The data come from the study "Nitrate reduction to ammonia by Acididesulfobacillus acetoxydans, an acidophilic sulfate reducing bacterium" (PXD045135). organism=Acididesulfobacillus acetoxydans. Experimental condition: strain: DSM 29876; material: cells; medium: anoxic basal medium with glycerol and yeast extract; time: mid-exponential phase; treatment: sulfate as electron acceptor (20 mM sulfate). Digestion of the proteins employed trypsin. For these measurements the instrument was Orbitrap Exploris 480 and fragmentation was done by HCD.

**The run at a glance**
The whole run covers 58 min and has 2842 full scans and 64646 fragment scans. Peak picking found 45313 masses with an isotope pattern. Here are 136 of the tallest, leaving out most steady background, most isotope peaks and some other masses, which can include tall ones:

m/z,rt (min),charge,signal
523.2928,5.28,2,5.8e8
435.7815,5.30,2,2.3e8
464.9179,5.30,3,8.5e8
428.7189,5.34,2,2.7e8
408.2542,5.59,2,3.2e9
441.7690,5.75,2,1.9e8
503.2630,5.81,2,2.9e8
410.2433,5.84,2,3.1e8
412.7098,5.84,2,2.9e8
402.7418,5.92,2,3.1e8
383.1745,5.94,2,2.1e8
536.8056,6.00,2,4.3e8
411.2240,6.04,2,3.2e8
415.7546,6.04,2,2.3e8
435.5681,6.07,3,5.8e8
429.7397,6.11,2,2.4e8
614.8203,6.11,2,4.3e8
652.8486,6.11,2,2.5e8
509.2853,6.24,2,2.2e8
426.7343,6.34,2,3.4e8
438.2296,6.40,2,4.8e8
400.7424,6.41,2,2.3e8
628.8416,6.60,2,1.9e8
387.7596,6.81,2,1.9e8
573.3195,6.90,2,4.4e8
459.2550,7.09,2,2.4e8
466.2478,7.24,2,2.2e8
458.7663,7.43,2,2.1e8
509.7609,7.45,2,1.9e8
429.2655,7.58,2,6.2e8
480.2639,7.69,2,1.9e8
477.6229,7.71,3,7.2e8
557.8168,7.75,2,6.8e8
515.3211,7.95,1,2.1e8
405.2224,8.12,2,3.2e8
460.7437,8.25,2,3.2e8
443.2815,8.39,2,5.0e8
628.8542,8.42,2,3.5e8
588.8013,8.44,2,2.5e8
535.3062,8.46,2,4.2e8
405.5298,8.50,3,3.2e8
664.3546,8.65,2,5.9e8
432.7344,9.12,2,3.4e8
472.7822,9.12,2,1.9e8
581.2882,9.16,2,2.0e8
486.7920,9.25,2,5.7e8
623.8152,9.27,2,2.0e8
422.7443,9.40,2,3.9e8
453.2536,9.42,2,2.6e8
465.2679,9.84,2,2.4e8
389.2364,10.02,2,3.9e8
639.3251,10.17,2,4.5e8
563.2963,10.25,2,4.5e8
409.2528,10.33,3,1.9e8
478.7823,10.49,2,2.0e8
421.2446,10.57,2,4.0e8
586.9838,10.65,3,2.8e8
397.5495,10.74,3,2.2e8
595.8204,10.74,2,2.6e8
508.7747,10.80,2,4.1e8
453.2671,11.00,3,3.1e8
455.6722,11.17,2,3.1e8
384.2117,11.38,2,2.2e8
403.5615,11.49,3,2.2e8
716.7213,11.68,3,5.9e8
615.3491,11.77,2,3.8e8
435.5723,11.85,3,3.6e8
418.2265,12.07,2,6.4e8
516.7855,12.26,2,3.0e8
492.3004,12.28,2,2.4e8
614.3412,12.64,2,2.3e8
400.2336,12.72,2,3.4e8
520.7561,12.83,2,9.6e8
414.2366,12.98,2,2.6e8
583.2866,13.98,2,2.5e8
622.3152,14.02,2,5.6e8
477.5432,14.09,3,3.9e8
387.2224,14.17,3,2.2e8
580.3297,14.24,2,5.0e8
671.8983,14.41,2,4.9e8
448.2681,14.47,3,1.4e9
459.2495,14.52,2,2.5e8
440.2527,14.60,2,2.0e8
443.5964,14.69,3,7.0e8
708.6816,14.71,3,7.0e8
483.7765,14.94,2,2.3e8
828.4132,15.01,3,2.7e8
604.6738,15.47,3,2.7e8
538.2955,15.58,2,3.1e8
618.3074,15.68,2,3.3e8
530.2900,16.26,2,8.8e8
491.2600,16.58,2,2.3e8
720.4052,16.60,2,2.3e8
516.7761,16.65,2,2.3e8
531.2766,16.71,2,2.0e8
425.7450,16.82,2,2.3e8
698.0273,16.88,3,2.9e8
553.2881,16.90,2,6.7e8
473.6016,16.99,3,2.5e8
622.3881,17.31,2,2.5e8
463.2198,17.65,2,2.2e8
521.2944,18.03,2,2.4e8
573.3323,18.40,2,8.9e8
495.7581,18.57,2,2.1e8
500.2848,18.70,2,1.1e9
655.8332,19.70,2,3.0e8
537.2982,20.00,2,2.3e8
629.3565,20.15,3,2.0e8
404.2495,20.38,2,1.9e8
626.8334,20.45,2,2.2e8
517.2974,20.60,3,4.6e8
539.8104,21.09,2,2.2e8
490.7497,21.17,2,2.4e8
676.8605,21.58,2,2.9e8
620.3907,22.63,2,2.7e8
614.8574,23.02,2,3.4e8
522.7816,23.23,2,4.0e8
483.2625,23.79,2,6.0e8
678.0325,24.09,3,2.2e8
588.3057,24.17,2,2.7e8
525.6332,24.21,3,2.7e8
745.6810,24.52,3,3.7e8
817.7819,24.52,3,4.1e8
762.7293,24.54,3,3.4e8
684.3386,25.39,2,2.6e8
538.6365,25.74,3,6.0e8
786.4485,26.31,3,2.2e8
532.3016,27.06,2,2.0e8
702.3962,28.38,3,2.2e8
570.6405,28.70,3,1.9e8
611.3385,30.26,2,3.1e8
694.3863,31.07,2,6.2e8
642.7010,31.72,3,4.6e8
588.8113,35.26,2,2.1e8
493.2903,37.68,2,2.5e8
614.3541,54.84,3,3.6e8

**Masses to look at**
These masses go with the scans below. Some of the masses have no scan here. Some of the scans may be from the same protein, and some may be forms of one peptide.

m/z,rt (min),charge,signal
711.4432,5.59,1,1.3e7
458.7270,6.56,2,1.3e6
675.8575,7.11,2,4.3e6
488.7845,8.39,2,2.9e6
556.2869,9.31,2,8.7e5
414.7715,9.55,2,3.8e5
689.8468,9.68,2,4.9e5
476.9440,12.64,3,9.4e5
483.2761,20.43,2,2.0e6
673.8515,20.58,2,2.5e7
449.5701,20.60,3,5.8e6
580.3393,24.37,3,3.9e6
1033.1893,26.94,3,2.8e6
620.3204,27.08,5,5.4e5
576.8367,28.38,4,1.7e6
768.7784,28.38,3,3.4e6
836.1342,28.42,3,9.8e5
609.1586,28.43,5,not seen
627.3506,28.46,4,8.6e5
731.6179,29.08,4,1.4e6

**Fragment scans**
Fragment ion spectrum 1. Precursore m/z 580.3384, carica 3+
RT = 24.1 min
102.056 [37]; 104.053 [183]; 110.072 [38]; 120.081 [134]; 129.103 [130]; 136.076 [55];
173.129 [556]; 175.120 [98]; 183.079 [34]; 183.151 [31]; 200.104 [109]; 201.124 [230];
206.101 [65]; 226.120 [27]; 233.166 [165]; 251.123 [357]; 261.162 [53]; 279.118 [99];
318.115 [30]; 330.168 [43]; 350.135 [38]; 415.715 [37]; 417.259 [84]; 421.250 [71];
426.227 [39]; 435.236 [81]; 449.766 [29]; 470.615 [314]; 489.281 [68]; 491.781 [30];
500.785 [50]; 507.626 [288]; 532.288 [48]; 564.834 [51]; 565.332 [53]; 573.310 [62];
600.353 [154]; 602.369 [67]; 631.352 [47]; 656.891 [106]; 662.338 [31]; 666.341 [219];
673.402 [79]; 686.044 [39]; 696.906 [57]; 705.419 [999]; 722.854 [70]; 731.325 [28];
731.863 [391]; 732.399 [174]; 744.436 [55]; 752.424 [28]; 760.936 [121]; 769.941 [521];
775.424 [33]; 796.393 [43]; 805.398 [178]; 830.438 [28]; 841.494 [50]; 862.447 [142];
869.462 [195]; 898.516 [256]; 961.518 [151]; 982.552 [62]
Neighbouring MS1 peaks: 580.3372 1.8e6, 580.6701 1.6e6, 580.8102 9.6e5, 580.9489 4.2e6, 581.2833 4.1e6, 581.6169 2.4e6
Match: SIEPLAKAEQEIVRR
Est. probability: 0.99
Close rivals: none close
Peaks accounted for: {"102.056": "Imm-E", "173.129": "a2", "175.120": "y1", "201.124": "b2", "330.168": "b3", "470.615": "y12^3", "491.781": "y8-H2O^2", "500.785": "y8^2", "564.834": "y9^2", "565.332": "y9^2 M+1", "600.353": "y10^2", "656.891": "y11^2", "696.906": "y12-NH3^2", "705.419": "y12^2", "760.936": "y13-H2O^2", "769.941": "y13^2", "982.552": "y8-H2O"}
Probably mixed in: FIGPAAISQVR (2+), giving b2 261.162, y4 489.281, y5 602.369, y6 673.402, y7 744.436, y8 841.494, y9 898.516

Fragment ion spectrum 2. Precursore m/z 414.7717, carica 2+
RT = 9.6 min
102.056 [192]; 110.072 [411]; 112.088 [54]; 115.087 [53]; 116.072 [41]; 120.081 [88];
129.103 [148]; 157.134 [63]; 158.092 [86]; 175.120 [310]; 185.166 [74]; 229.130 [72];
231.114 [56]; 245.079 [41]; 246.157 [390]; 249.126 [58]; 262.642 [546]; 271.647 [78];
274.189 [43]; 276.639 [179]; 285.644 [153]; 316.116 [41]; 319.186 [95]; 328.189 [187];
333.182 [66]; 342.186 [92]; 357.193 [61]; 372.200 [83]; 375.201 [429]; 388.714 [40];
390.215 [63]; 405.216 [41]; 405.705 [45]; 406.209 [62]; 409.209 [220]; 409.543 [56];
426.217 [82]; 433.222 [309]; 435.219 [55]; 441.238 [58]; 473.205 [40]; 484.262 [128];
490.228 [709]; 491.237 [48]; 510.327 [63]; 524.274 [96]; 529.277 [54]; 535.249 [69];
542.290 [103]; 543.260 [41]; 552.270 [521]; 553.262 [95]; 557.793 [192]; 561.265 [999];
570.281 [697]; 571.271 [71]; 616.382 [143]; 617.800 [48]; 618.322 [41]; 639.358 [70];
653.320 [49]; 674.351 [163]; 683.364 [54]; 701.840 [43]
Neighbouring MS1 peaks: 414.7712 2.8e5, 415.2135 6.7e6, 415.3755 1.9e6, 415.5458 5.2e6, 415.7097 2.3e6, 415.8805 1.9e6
Match: VIDKVVR
Est. probability: 0.40
Close rivals: none close
Peaks accounted for: {"112.088": "Imm-R-NH3", "158.092": "y1-NH3", "175.120": "y1", "185.166": "a2", "274.189": "y2", "328.189": "b3", "616.382": "y5"}

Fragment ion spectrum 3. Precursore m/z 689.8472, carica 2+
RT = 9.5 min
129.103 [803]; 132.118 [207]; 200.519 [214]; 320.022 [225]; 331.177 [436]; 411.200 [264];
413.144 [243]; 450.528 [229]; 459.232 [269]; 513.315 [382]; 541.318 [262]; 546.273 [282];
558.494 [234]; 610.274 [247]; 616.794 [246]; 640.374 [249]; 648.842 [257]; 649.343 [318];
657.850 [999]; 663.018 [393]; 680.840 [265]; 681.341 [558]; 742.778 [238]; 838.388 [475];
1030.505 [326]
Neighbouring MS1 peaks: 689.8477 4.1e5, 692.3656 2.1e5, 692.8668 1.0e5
Match: KGQNIVEM[Oxidation]NW[Oxidation]K
Est. probability: 0.75
Close rivals: none close
Peaks accounted for: {"129.103": "y1-H2O", "411.200": "b4-NH3", "541.318": "b5", "546.273": "y4-CH4SO", "610.274": "y4", "616.794": "b10^2", "640.374": "b6", "657.850": "prec-CH4SO^2", "680.840": "prec-H2O^2", "681.341": "prec-NH3^2", "838.388": "y6", "1030.505": "b9"}

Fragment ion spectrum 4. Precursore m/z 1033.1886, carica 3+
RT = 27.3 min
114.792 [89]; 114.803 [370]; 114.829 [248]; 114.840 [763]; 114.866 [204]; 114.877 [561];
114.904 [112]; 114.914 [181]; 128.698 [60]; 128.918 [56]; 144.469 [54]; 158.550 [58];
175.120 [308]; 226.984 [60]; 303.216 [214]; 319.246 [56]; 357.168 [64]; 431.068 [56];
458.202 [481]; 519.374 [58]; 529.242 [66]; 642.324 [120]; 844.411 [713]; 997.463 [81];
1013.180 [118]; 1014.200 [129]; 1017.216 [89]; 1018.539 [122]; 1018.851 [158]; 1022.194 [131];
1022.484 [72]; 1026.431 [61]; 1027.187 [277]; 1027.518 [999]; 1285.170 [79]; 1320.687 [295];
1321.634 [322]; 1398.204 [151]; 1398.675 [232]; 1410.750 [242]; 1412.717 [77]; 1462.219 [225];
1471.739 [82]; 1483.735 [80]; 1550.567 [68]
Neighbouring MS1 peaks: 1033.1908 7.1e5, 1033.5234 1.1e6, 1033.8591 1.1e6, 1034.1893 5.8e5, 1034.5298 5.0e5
Match: REGDALPVSAFSGREDGTFPLGTAAYEKR
Est. probability: 0.60
Close rivals: none close
Peaks accounted for: {"175.120": "y1", "303.216": "y2", "458.202": "b4", "529.242": "b5", "642.324": "b6", "844.411": "b16^2", "1027.187": "prec-H2O^3", "1027.518": "prec-NH3^3", "1285.170": "y24^2", "1320.687": "y25^2", "1398.204": "y27-NH3^2", "1410.750": "y13", "1462.219": "b28^2"}

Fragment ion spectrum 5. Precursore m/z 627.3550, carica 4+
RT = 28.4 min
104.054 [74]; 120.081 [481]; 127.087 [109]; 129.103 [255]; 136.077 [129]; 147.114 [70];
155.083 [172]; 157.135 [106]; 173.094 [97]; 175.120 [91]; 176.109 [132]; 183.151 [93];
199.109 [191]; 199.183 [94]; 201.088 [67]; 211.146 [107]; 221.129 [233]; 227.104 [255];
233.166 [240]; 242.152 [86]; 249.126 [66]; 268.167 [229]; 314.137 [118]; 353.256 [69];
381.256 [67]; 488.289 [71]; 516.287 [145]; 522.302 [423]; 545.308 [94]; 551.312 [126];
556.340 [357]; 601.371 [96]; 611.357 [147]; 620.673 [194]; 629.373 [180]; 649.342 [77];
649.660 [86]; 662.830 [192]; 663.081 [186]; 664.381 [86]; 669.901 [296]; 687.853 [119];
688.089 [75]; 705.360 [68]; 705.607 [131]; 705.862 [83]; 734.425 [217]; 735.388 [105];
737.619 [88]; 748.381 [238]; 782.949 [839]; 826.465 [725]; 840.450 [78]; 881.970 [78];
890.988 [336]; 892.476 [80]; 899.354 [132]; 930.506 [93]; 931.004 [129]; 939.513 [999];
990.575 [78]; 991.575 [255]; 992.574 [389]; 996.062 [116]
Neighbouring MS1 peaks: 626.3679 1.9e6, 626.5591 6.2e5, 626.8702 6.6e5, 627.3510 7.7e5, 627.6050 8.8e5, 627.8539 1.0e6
Match: FTGPLLPESPENLPAREELKLR
Est. probability: 0.90
Close rivals: none close
Peaks accounted for: {"120.081": "Imm-F", "127.087": "internal-GP-CO", "155.083": "internal-GP", "175.120": "y1", "183.151": "internal-PL-CO", "199.109": "internal-PE-CO", "211.146": "internal-PL", "221.129": "a2", "227.104": "internal-PE", "249.126": "b2", "268.167": "internal-GPL", "314.137": "internal-PES", "488.289": "a5", "516.287": "b5", "522.302": "y13^3", "551.312": "y14^3", "556.340": "y9^2", "601.371": "a6", "611.357": "b6-H2O", "629.373": "b6", "664.381": "y17^3", "669.901": "y11^2", "734.425": "y12^2", "782.949": "y13^2", "826.465": "y14^2", "890.988": "y15^2", "930.506": "y16-H2O^2", "931.004": "y16-NH3^2", "939.513": "y16^2", "996.062": "y17^2"}

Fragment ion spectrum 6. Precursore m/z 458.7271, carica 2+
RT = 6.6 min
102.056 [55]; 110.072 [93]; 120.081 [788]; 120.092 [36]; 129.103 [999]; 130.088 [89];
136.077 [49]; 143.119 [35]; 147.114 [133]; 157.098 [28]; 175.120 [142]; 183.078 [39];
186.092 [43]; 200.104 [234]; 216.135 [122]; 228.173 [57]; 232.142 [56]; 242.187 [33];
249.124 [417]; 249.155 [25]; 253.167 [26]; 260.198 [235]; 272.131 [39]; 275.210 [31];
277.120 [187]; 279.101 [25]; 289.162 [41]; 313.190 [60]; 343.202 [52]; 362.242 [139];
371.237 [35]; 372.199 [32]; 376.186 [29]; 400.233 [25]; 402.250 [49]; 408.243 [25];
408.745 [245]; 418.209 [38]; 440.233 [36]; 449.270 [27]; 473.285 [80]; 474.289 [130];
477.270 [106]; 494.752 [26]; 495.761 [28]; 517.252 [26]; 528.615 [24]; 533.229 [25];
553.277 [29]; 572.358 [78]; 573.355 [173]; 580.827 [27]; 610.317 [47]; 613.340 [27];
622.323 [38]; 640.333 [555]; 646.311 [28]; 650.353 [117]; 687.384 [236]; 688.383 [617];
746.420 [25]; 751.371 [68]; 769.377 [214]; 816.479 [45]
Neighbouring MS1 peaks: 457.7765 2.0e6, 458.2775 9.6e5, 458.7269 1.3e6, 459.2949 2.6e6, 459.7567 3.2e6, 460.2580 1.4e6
Match: FEYDSKK
Est. probability: 0.99
Close rivals: none close
Peaks accounted for: {"102.056": "Imm-E", "120.081": "Imm-F", "129.103": "y1-H2O", "130.088": "y1-NH3", "136.077": "Imm-Y", "147.114": "y1", "249.124": "a2", "275.210": "y2", "277.120": "b2", "362.242": "y3", "376.186": "y6-H2O^2", "477.270": "y4", "622.323": "y5-H2O", "640.333": "y5", "751.371": "y6-H2O", "769.377": "y6"}

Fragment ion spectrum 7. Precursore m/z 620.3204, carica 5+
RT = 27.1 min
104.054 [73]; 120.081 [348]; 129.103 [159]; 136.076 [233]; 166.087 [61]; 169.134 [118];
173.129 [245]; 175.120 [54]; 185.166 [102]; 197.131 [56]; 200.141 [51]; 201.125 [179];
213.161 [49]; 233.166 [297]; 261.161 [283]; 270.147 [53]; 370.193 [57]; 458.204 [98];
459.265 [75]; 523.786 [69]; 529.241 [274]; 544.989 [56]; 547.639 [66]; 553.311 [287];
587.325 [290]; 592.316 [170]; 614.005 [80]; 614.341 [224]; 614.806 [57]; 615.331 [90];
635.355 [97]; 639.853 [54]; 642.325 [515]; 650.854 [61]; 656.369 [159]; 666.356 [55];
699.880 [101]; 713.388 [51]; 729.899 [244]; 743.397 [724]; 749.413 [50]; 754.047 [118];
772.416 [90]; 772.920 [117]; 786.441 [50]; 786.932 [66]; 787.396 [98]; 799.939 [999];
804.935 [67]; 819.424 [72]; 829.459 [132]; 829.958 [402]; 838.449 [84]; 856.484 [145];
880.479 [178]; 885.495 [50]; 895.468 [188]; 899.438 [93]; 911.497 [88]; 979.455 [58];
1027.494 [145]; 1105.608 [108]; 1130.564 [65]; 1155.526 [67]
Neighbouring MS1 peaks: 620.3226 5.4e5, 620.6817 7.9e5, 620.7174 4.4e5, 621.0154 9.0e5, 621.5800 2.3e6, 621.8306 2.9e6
Match: REGDALPVSAFSGREDGTFPLGTAAYEKR
Est. probability: 0.90
Close rivals: none close
Peaks accounted for: {"120.081": "Imm-F", "136.076": "Imm-Y", "175.120": "y1", "370.193": "b7^2", "458.204": "b4", "459.265": "internal-TFPL", "529.241": "b5", "553.311": "y10^2", "642.325": "b6", "666.356": "y5", "754.047": "b22^3", "819.424": "y23^3", "838.449": "b8", "895.468": "y8", "1105.608": "y10", "1130.564": "b22^2"}

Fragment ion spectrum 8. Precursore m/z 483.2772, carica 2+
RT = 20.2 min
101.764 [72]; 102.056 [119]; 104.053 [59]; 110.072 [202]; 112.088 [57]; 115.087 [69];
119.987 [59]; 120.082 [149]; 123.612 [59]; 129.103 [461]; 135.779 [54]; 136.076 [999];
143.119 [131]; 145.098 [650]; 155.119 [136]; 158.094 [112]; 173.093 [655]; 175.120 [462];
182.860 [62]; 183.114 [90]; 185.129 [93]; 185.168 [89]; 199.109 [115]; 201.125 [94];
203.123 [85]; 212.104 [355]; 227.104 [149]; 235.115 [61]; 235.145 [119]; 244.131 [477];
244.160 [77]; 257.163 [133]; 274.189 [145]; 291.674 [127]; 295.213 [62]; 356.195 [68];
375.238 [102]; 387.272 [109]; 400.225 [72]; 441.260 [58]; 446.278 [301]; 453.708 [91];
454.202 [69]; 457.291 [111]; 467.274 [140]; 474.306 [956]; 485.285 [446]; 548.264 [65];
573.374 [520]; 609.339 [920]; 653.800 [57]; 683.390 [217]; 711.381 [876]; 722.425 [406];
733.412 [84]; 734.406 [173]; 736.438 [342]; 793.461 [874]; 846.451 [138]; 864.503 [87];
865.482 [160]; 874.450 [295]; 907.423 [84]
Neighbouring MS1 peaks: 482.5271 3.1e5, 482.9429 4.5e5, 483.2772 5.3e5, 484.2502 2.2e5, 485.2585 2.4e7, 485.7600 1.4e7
Match: TAALYALSR
Est. probability: 0.99
Close rivals: none close
Peaks accounted for: {"112.088": "Imm-R-NH3", "136.076": "Imm-Y", "145.098": "a2", "158.094": "y1-NH3", "173.093": "b2", "175.120": "y1", "183.114": "internal-LS-H2O", "185.129": "internal-AL", "201.125": "internal-LS", "244.131": "b3", "375.238": "y3", "446.278": "y4", "609.339": "y5", "722.425": "y6", "793.461": "y7", "864.503": "y8"}
Probably mixed in: GRLASPEYVSIVR (3+), giving y2 274.189, y3 387.272, y4 474.306, b5 485.285, y5 573.374, b7 711.381, y6 736.438, y7 865.482, b8 874.450

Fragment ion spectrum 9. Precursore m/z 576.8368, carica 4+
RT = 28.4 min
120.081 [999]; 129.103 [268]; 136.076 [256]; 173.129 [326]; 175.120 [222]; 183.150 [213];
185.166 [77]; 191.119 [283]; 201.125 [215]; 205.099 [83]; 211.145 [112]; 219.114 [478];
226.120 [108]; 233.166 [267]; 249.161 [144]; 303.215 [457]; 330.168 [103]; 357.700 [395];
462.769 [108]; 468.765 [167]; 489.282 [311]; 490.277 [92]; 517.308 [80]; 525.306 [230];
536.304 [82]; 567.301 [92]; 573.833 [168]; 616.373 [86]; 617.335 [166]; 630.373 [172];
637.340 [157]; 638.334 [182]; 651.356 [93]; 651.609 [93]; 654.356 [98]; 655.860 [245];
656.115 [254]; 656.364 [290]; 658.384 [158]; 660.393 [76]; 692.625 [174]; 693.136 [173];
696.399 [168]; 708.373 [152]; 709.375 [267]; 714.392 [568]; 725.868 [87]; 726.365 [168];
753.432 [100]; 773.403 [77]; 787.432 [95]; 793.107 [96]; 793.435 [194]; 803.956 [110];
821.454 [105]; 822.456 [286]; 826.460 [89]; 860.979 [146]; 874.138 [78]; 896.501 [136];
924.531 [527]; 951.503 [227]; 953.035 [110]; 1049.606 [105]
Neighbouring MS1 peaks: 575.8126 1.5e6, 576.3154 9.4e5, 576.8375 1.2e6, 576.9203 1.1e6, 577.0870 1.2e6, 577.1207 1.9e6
Match: FALPLEKDAPGKIPLPQGVSAR
Est. probability: 0.90
Close rivals: none close
Peaks accounted for: {"120.081": "Imm-F", "175.120": "y1", "191.119": "a2", "219.114": "b2", "226.120": "internal-APG", "357.700": "y7^2", "462.769": "y9^2", "489.282": "y5", "617.335": "y6", "658.384": "y19^3", "660.393": "y13^2", "714.392": "y7", "753.432": "y15^2", "896.501": "b8-H2O", "924.531": "y9"}

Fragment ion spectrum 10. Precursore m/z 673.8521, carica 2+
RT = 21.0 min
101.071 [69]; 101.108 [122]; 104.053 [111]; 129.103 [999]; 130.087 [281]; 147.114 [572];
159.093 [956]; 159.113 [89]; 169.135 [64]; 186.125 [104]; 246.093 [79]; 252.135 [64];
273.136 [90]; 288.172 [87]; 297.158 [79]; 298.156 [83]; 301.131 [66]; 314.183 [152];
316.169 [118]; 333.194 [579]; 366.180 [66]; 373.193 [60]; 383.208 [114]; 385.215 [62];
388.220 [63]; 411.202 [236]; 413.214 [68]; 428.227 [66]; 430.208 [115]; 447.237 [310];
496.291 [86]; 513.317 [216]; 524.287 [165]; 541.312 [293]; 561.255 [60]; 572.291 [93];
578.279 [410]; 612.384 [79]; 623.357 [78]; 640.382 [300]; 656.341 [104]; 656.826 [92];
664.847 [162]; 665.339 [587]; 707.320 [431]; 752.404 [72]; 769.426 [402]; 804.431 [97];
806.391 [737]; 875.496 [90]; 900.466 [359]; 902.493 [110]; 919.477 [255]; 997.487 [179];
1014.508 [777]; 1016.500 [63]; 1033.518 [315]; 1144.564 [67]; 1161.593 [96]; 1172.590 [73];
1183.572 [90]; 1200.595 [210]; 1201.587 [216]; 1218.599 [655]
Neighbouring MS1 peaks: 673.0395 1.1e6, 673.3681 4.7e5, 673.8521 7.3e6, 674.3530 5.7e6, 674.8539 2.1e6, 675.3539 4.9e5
Match: KGQNIVEMNWK
Est. probability: 0.99
Close rivals: none close
Peaks accounted for: {"101.071": "Imm-Q", "101.108": "a1", "104.053": "Imm-M", "129.103": "y1-H2O", "130.087": "y1-NH3", "147.114": "y1", "159.093": "Imm-W", "186.125": "b2", "246.093": "internal-MN", "273.136": "internal-NW-CO", "297.158": "b3-NH3", "301.131": "internal-NW", "314.183": "b3", "316.169": "y2-NH3", "333.194": "y2", "385.215": "b7^2", "411.202": "b4-NH3", "413.214": "internal-GQNI", "428.227": "b4", "430.208": "y3-NH3", "447.237": "y3", "513.317": "a5", "524.287": "b5-NH3", "541.312": "b5", "561.255": "y4-NH3", "572.291": "y9-H2O^2", "578.279": "y4", "612.384": "a6", "623.357": "b6-NH3", "640.382": "b6", "664.847": "prec-H2O^2", "665.339": "prec-NH3^2", "707.320": "y5", "752.404": "b7-NH3", "769.426": "b7", "806.391": "y6", "900.466": "b8", "919.477": "y7", "997.487": "b9-NH3", "1014.508": "b9", "1016.500": "y8-NH3", "1033.518": "y8", "1172.590": "a10", "1183.572": "b10-NH3", "1200.595": "b10", "1218.599": "y10"}

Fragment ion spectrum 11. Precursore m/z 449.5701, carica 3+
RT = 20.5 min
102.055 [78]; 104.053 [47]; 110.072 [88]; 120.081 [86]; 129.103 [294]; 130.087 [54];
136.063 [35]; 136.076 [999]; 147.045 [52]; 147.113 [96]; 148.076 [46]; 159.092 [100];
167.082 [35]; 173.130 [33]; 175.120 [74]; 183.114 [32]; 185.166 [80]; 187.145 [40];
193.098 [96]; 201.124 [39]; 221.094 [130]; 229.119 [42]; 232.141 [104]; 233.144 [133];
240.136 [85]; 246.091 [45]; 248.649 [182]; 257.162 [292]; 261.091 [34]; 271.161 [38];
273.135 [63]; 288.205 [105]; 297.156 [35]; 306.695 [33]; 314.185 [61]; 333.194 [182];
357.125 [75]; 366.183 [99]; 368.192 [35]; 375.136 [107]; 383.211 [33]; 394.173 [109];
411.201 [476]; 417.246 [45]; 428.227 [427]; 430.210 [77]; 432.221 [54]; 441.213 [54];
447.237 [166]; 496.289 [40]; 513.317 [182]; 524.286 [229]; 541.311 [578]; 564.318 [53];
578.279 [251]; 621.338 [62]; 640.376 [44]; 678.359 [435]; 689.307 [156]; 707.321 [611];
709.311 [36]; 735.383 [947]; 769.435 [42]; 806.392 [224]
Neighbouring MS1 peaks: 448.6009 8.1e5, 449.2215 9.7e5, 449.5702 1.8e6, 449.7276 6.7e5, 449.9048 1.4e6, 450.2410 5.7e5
Same neutral mass as scan 10, at another charge and at about the same time. The peaks in common include scan 10's b5, b6, y1, y2, y3, y4, y5 and y6.
Match: KGQNIVEMNWK
Est. probability: 0.98
Close rivals: none close
Peaks accounted for: {"102.055": "Imm-E", "104.053": "Imm-M", "129.103": "y1-H2O", "130.087": "y1-NH3", "147.113": "y1", "159.092": "Imm-W", "201.124": "internal-VE-CO", "229.119": "internal-VE", "246.091": "internal-MN", "261.091": "internal-EM", "271.161": "b5^2", "297.156": "b3-NH3", "314.185": "b3", "333.194": "y2", "357.125": "internal-EMN-H2O", "375.136": "internal-EMN", "411.201": "b4-NH3", "428.227": "b4", "430.210": "y3-NH3", "447.237": "y3", "513.317": "a5", "524.286": "b5-NH3", "541.311": "b5", "578.279": "y4", "640.376": "b6", "689.307": "y5-H2O", "707.321": "y5", "806.392": "y6"}
Probably mixed in: YGGGFEIR (2+), giving y1 175.120, b2 221.094, y2 288.205, y3 417.246, y4 564.318, y5 621.338, y6 678.359, y7 735.383

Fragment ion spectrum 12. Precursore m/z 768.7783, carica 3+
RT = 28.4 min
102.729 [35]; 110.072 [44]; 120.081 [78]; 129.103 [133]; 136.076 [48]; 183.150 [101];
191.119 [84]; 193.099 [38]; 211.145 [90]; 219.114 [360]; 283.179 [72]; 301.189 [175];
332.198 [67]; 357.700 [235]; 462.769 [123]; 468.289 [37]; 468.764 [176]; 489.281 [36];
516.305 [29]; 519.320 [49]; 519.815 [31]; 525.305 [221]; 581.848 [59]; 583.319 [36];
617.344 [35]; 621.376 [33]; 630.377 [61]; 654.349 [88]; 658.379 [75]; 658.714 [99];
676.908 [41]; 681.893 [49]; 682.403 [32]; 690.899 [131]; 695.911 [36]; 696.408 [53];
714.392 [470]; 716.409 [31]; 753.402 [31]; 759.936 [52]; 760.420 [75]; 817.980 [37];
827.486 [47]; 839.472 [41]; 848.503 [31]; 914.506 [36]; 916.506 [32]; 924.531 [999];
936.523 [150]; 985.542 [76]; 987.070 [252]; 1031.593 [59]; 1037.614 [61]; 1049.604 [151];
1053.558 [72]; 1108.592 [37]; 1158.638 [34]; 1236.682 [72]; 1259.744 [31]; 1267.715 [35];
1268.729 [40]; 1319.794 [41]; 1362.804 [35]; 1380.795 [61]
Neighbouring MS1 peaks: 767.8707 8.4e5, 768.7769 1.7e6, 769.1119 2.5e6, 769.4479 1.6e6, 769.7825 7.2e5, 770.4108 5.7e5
Same neutral mass as scan 9, in a different charge state and at about the same time. Recurring here: that scan's b2, y5, y6, y7, y7^2, y9, y9^2 and y19^3.
Match: FALPLEKDAPGKIPLPQGVSAR
Est. probability: 0.90
Close rivals: none close
Peaks accounted for: {"120.081": "Imm-F", "183.150": "internal-LP-CO", "191.119": "a2", "211.145": "internal-LP", "219.114": "b2", "283.179": "internal-PGK", "332.198": "b3", "357.700": "y7^2", "462.769": "y9^2", "489.281": "y5", "617.344": "y6", "654.349": "internal-PLEKDA", "658.379": "y19^3", "658.714": "y19^3 M+1", "681.893": "b13-H2O^2", "690.899": "b13^2", "695.911": "y14^2", "696.408": "y14^2 M+1", "714.392": "y7", "827.486": "y8", "914.506": "b8", "924.531": "y9", "985.542": "b9", "987.070": "y19^2", "1037.614": "y10", "1267.715": "b12", "1268.729": "b12 M+1", "1319.794": "y13", "1380.795": "b13"}

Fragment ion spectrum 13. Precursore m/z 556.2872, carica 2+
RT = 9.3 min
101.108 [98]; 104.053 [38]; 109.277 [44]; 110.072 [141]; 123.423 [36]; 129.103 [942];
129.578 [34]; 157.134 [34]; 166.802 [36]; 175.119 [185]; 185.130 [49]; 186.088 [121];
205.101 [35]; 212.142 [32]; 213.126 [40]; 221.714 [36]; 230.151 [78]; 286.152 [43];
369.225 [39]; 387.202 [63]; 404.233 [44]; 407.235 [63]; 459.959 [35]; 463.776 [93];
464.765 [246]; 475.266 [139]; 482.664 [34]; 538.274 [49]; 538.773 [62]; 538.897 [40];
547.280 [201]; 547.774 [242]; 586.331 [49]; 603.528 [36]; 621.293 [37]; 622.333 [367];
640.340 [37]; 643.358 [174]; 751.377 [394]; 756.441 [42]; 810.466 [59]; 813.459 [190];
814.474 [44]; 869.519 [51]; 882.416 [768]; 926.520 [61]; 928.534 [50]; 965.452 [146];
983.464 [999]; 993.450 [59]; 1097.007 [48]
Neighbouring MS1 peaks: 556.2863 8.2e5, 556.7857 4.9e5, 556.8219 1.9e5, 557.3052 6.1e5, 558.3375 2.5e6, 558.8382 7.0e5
Match: KTMEFATQR
Est. probability: 0.99
Close rivals: none close
Peaks accounted for: {"101.108": "a1", "104.053": "Imm-M", "175.119": "y1", "212.142": "b2-H2O", "213.126": "b2-NH3", "230.151": "b2", "286.152": "y2-NH3", "387.202": "y3-NH3", "475.266": "y4", "547.280": "prec-H2O^2", "547.774": "prec-NH3^2", "622.333": "y5", "751.377": "y6", "882.416": "y7", "965.452": "y8-H2O", "983.464": "y8"}
Probably mixed in: ANLGLGAKPDR (2+), giving b2 186.088, y5 586.331, y6 643.358, y7 756.441, y8 813.459

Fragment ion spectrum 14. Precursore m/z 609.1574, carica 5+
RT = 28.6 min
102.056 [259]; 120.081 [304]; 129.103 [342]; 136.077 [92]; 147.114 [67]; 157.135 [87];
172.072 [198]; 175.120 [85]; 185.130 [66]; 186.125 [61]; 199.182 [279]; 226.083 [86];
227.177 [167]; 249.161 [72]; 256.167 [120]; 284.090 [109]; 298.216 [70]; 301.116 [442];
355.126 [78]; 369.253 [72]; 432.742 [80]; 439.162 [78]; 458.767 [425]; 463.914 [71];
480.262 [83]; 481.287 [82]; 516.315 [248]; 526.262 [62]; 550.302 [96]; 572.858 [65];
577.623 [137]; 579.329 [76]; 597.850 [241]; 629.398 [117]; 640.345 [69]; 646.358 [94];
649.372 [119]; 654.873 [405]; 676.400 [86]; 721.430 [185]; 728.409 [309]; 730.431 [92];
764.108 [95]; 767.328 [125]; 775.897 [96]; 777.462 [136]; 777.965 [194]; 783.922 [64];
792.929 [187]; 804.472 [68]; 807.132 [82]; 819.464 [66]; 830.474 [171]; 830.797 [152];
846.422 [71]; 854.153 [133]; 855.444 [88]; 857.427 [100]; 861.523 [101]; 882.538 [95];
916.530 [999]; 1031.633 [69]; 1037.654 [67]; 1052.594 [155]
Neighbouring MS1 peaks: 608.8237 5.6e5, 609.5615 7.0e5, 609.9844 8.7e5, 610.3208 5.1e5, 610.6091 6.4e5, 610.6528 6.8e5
Match: LLAALAAEGKPQDPLFQQIVAKKDHLVK
Est. probability: 0.90
Close rivals: none close
Peaks accounted for: {"102.056": "Imm-E", "120.081": "Imm-F", "129.103": "y1-H2O", "147.114": "y1", "199.182": "a2", "227.177": "b2", "298.216": "b3", "369.253": "b4", "777.462": "y13^2", "777.965": "y13^2 M+1", "830.474": "y22^3", "854.153": "y23^3", "882.538": "y15^2", "1037.654": "y9", "1052.594": "b20^2"}
Probably mixed in: NGEPGIVFLDR (2+), giving b2 172.072, y1 175.120, b3 301.116, y4 550.302, y5 649.372, y8 916.530

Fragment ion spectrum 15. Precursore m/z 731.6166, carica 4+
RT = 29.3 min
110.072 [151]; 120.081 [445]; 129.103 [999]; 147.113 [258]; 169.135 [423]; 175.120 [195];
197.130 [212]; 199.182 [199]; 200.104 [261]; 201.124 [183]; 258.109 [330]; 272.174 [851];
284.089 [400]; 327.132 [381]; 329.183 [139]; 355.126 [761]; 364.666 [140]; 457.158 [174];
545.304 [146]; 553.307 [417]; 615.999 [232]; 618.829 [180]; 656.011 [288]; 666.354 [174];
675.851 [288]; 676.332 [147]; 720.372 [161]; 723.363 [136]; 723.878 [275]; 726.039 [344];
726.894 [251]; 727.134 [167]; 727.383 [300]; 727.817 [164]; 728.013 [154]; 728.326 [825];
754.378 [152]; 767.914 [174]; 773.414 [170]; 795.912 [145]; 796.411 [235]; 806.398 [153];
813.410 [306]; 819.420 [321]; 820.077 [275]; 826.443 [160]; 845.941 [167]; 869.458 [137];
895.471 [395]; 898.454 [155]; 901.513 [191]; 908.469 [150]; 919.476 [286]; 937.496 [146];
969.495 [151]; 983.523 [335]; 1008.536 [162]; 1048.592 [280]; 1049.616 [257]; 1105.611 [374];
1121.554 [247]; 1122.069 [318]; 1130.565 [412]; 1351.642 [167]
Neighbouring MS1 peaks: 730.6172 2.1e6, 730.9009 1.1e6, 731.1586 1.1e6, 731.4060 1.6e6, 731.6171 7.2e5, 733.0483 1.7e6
Match: no peptide assigned

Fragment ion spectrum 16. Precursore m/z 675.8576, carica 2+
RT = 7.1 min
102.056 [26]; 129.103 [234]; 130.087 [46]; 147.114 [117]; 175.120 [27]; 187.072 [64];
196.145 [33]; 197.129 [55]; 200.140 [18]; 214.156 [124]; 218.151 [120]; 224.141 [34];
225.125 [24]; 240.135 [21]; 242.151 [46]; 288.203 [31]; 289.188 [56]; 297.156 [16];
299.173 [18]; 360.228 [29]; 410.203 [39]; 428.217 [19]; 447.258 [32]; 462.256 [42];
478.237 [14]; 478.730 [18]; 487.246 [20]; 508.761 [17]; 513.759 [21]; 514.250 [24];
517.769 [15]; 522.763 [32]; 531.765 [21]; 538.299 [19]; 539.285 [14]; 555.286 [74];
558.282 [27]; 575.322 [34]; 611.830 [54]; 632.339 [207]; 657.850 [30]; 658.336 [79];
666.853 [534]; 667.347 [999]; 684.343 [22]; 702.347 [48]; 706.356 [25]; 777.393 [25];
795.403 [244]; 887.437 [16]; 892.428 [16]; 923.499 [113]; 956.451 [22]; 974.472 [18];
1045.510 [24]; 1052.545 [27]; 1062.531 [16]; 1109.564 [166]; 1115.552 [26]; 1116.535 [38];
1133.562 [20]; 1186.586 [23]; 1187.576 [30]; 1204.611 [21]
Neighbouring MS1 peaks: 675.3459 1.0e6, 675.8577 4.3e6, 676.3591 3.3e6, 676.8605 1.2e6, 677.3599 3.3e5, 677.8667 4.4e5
Match: QLGEKYGGASAAAK
Est. probability: 0.99
Close rivals: none close
Peaks accounted for: {"102.056": "Imm-E", "129.103": "y1-H2O", "130.087": "y1-NH3", "147.114": "y1", "187.072": "internal-GE", "200.140": "y2-H2O", "214.156": "a2", "218.151": "y2", "224.141": "b2-H2O", "225.125": "b2-NH3", "242.151": "b2", "289.188": "y3", "299.173": "b3", "360.228": "y4", "410.203": "b4-H2O", "428.217": "b4", "447.258": "y5", "462.256": "y10^2", "487.246": "b10-H2O^2", "517.769": "y11-H2O^2", "522.763": "b11-H2O^2", "531.765": "b11^2", "538.299": "b5-H2O", "539.285": "b5-NH3", "555.286": "y12^2", "575.322": "y7", "611.830": "y13^2", "632.339": "y8", "666.853": "prec-H2O^2", "667.347": "prec-NH3^2", "702.347": "b6-NH3", "777.393": "y9-H2O", "795.403": "y9", "887.437": "b9-NH3", "923.499": "y10", "974.472": "b10-NH3", "1045.510": "b11-NH3", "1052.545": "y11", "1062.531": "b11", "1109.564": "y12", "1115.552": "b12-H2O", "1116.535": "b12-NH3", "1133.562": "b12", "1186.586": "b13-H2O", "1187.576": "b13-NH3", "1204.611": "b13"}

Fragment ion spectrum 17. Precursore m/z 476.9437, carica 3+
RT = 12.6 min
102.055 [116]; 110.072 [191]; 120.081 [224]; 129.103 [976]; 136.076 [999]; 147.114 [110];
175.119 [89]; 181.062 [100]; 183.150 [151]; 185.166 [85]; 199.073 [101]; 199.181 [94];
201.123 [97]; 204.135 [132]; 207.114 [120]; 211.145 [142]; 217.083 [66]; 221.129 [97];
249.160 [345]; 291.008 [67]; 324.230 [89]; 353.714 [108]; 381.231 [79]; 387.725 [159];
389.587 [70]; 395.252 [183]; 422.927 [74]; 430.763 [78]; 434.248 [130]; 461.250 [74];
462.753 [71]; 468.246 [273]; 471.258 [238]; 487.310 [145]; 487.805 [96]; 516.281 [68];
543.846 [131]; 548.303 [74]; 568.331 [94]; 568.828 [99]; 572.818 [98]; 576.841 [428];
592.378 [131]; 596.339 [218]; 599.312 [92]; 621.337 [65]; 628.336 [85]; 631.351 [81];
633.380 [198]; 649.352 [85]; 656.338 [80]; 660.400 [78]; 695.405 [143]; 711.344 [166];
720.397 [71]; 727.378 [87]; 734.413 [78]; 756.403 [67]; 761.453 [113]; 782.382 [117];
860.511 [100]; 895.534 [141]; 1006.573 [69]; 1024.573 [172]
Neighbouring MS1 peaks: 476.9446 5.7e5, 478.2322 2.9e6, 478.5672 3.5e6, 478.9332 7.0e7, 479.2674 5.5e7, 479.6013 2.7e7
Match: YLKESIVKTYGK
Est. probability: 0.99
Close rivals: none close
Peaks accounted for: {"102.055": "Imm-E", "129.103": "y1-H2O", "136.076": "Imm-Y", "147.114": "y1", "204.135": "y2", "249.160": "a2", "468.246": "y4", "516.281": "b4-H2O", "568.331": "y10-NH3^2", "568.828": "y10-NH3^2 M+1", "576.841": "y10^2", "596.339": "y5", "621.337": "b5", "633.380": "y11^2", "695.405": "y6", "734.413": "b6", "895.534": "y8", "1006.573": "y9-H2O", "1024.573": "y9"}
Probably mixed in: MRFLTAGESHGPK (3+), giving b4 548.303, b5 649.352, y7 711.344, y8 782.382

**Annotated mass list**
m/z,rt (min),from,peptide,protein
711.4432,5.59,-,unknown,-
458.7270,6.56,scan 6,FEYDSKK,Pyruvate:ferredoxin oxidoreductase (A0A8S0XVN2)
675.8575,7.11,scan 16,QLGEKYGGASAAAK,Undecaprenyldiphospho-muramoylpentapeptide beta-N-acetylglucosaminyltransferase (A0A8S0VVY9)
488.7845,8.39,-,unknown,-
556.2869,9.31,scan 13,KTMEFATQR,Undecaprenyldiphospho-muramoylpentapeptide beta-N-acetylglucosaminyltransferase (A0A8S0VVY9)
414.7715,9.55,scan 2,VIDKVVR (only a guess),"histidine kinase (A0A8S0Y274), if the peptide is right"
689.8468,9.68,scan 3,KGQNIVEM[Oxidation]NW[Oxidation]K (uncertain),"Pyruvate:ferredoxin oxidoreductase (A0A8S0XVN2), if the peptide is right"
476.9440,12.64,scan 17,YLKESIVKTYGK,Pyruvate:ferredoxin oxidoreductase (A0A8S0XVN2)
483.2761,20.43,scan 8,TAALYALSR,histidine kinase (A0A8S0Y274)
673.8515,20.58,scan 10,KGQNIVEMNWK,Pyruvate:ferredoxin oxidoreductase (A0A8S0XVN2)
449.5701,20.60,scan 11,KGQNIVEMNWK,Pyruvate:ferredoxin oxidoreductase (A0A8S0XVN2)
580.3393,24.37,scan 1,SIEPLAKAEQEIVRR,Undecaprenyldiphospho-muramoylpentapeptide beta-N-acetylglucosaminyltransferase (A0A8S0VVY9)
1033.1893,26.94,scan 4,REGDALPVSAFSGREDGTFPLGTAAYEKR (uncertain),"Pyruvate:ferredoxin oxidoreductase (A0A8S0XVN2), if the peptide is right"
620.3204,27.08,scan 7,REGDALPVSAFSGREDGTFPLGTAAYEKR,Pyruvate:ferredoxin oxidoreductase (A0A8S0XVN2)
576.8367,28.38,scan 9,FALPLEKDAPGKIPLPQGVSAR,histidine kinase (A0A8S0Y274)
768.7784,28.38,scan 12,FALPLEKDAPGKIPLPQGVSAR,histidine kinase (A0A8S0Y274)
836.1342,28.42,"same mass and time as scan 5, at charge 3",FTGPLLPESPENLPAREELKLR,Undecaprenyldiphospho-muramoylpentapeptide beta-N-acetylglucosaminyltransferase (A0A8S0VVY9)
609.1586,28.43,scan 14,LLAALAAEGKPQDPLFQQIVAKKDHLVK,Pyruvate:ferredoxin oxidoreductase (A0A8S0XVN2)
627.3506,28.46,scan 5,FTGPLLPESPENLPAREELKLR,Undecaprenyldiphospho-muramoylpentapeptide beta-N-acetylglucosaminyltransferase (A0A8S0VVY9)
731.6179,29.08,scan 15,unknown,-

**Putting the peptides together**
- Scans 1, 5, 13 and 16: 4 peptides of Undecaprenyldiphospho-muramoylpentapeptide beta-N-acetylglucosaminyltransferase (DEACI_0885, A0A8S0VVY9). These scans cover residues 86-100, 135-143, 190-211 and 368-381 of its 396 residues.
- Scans 6, 7, 10, 11, 14 and 17: 5 peptides of Pyruvate:ferredoxin oxidoreductase (DEACI_1060, A0A8S0XVN2). These scans cover residues 452-458, 580-602, 649-677 and 932-959 of its 1178 residues. Scans 3 and 4 may belong here too.
- Scans 8, 9 and 12: 2 peptides of histidine kinase (DEACI_0998, A0A8S0Y274). These scans cover residues 509-517 and 881-902 of its 905 residues. Scan 2 may belong here too.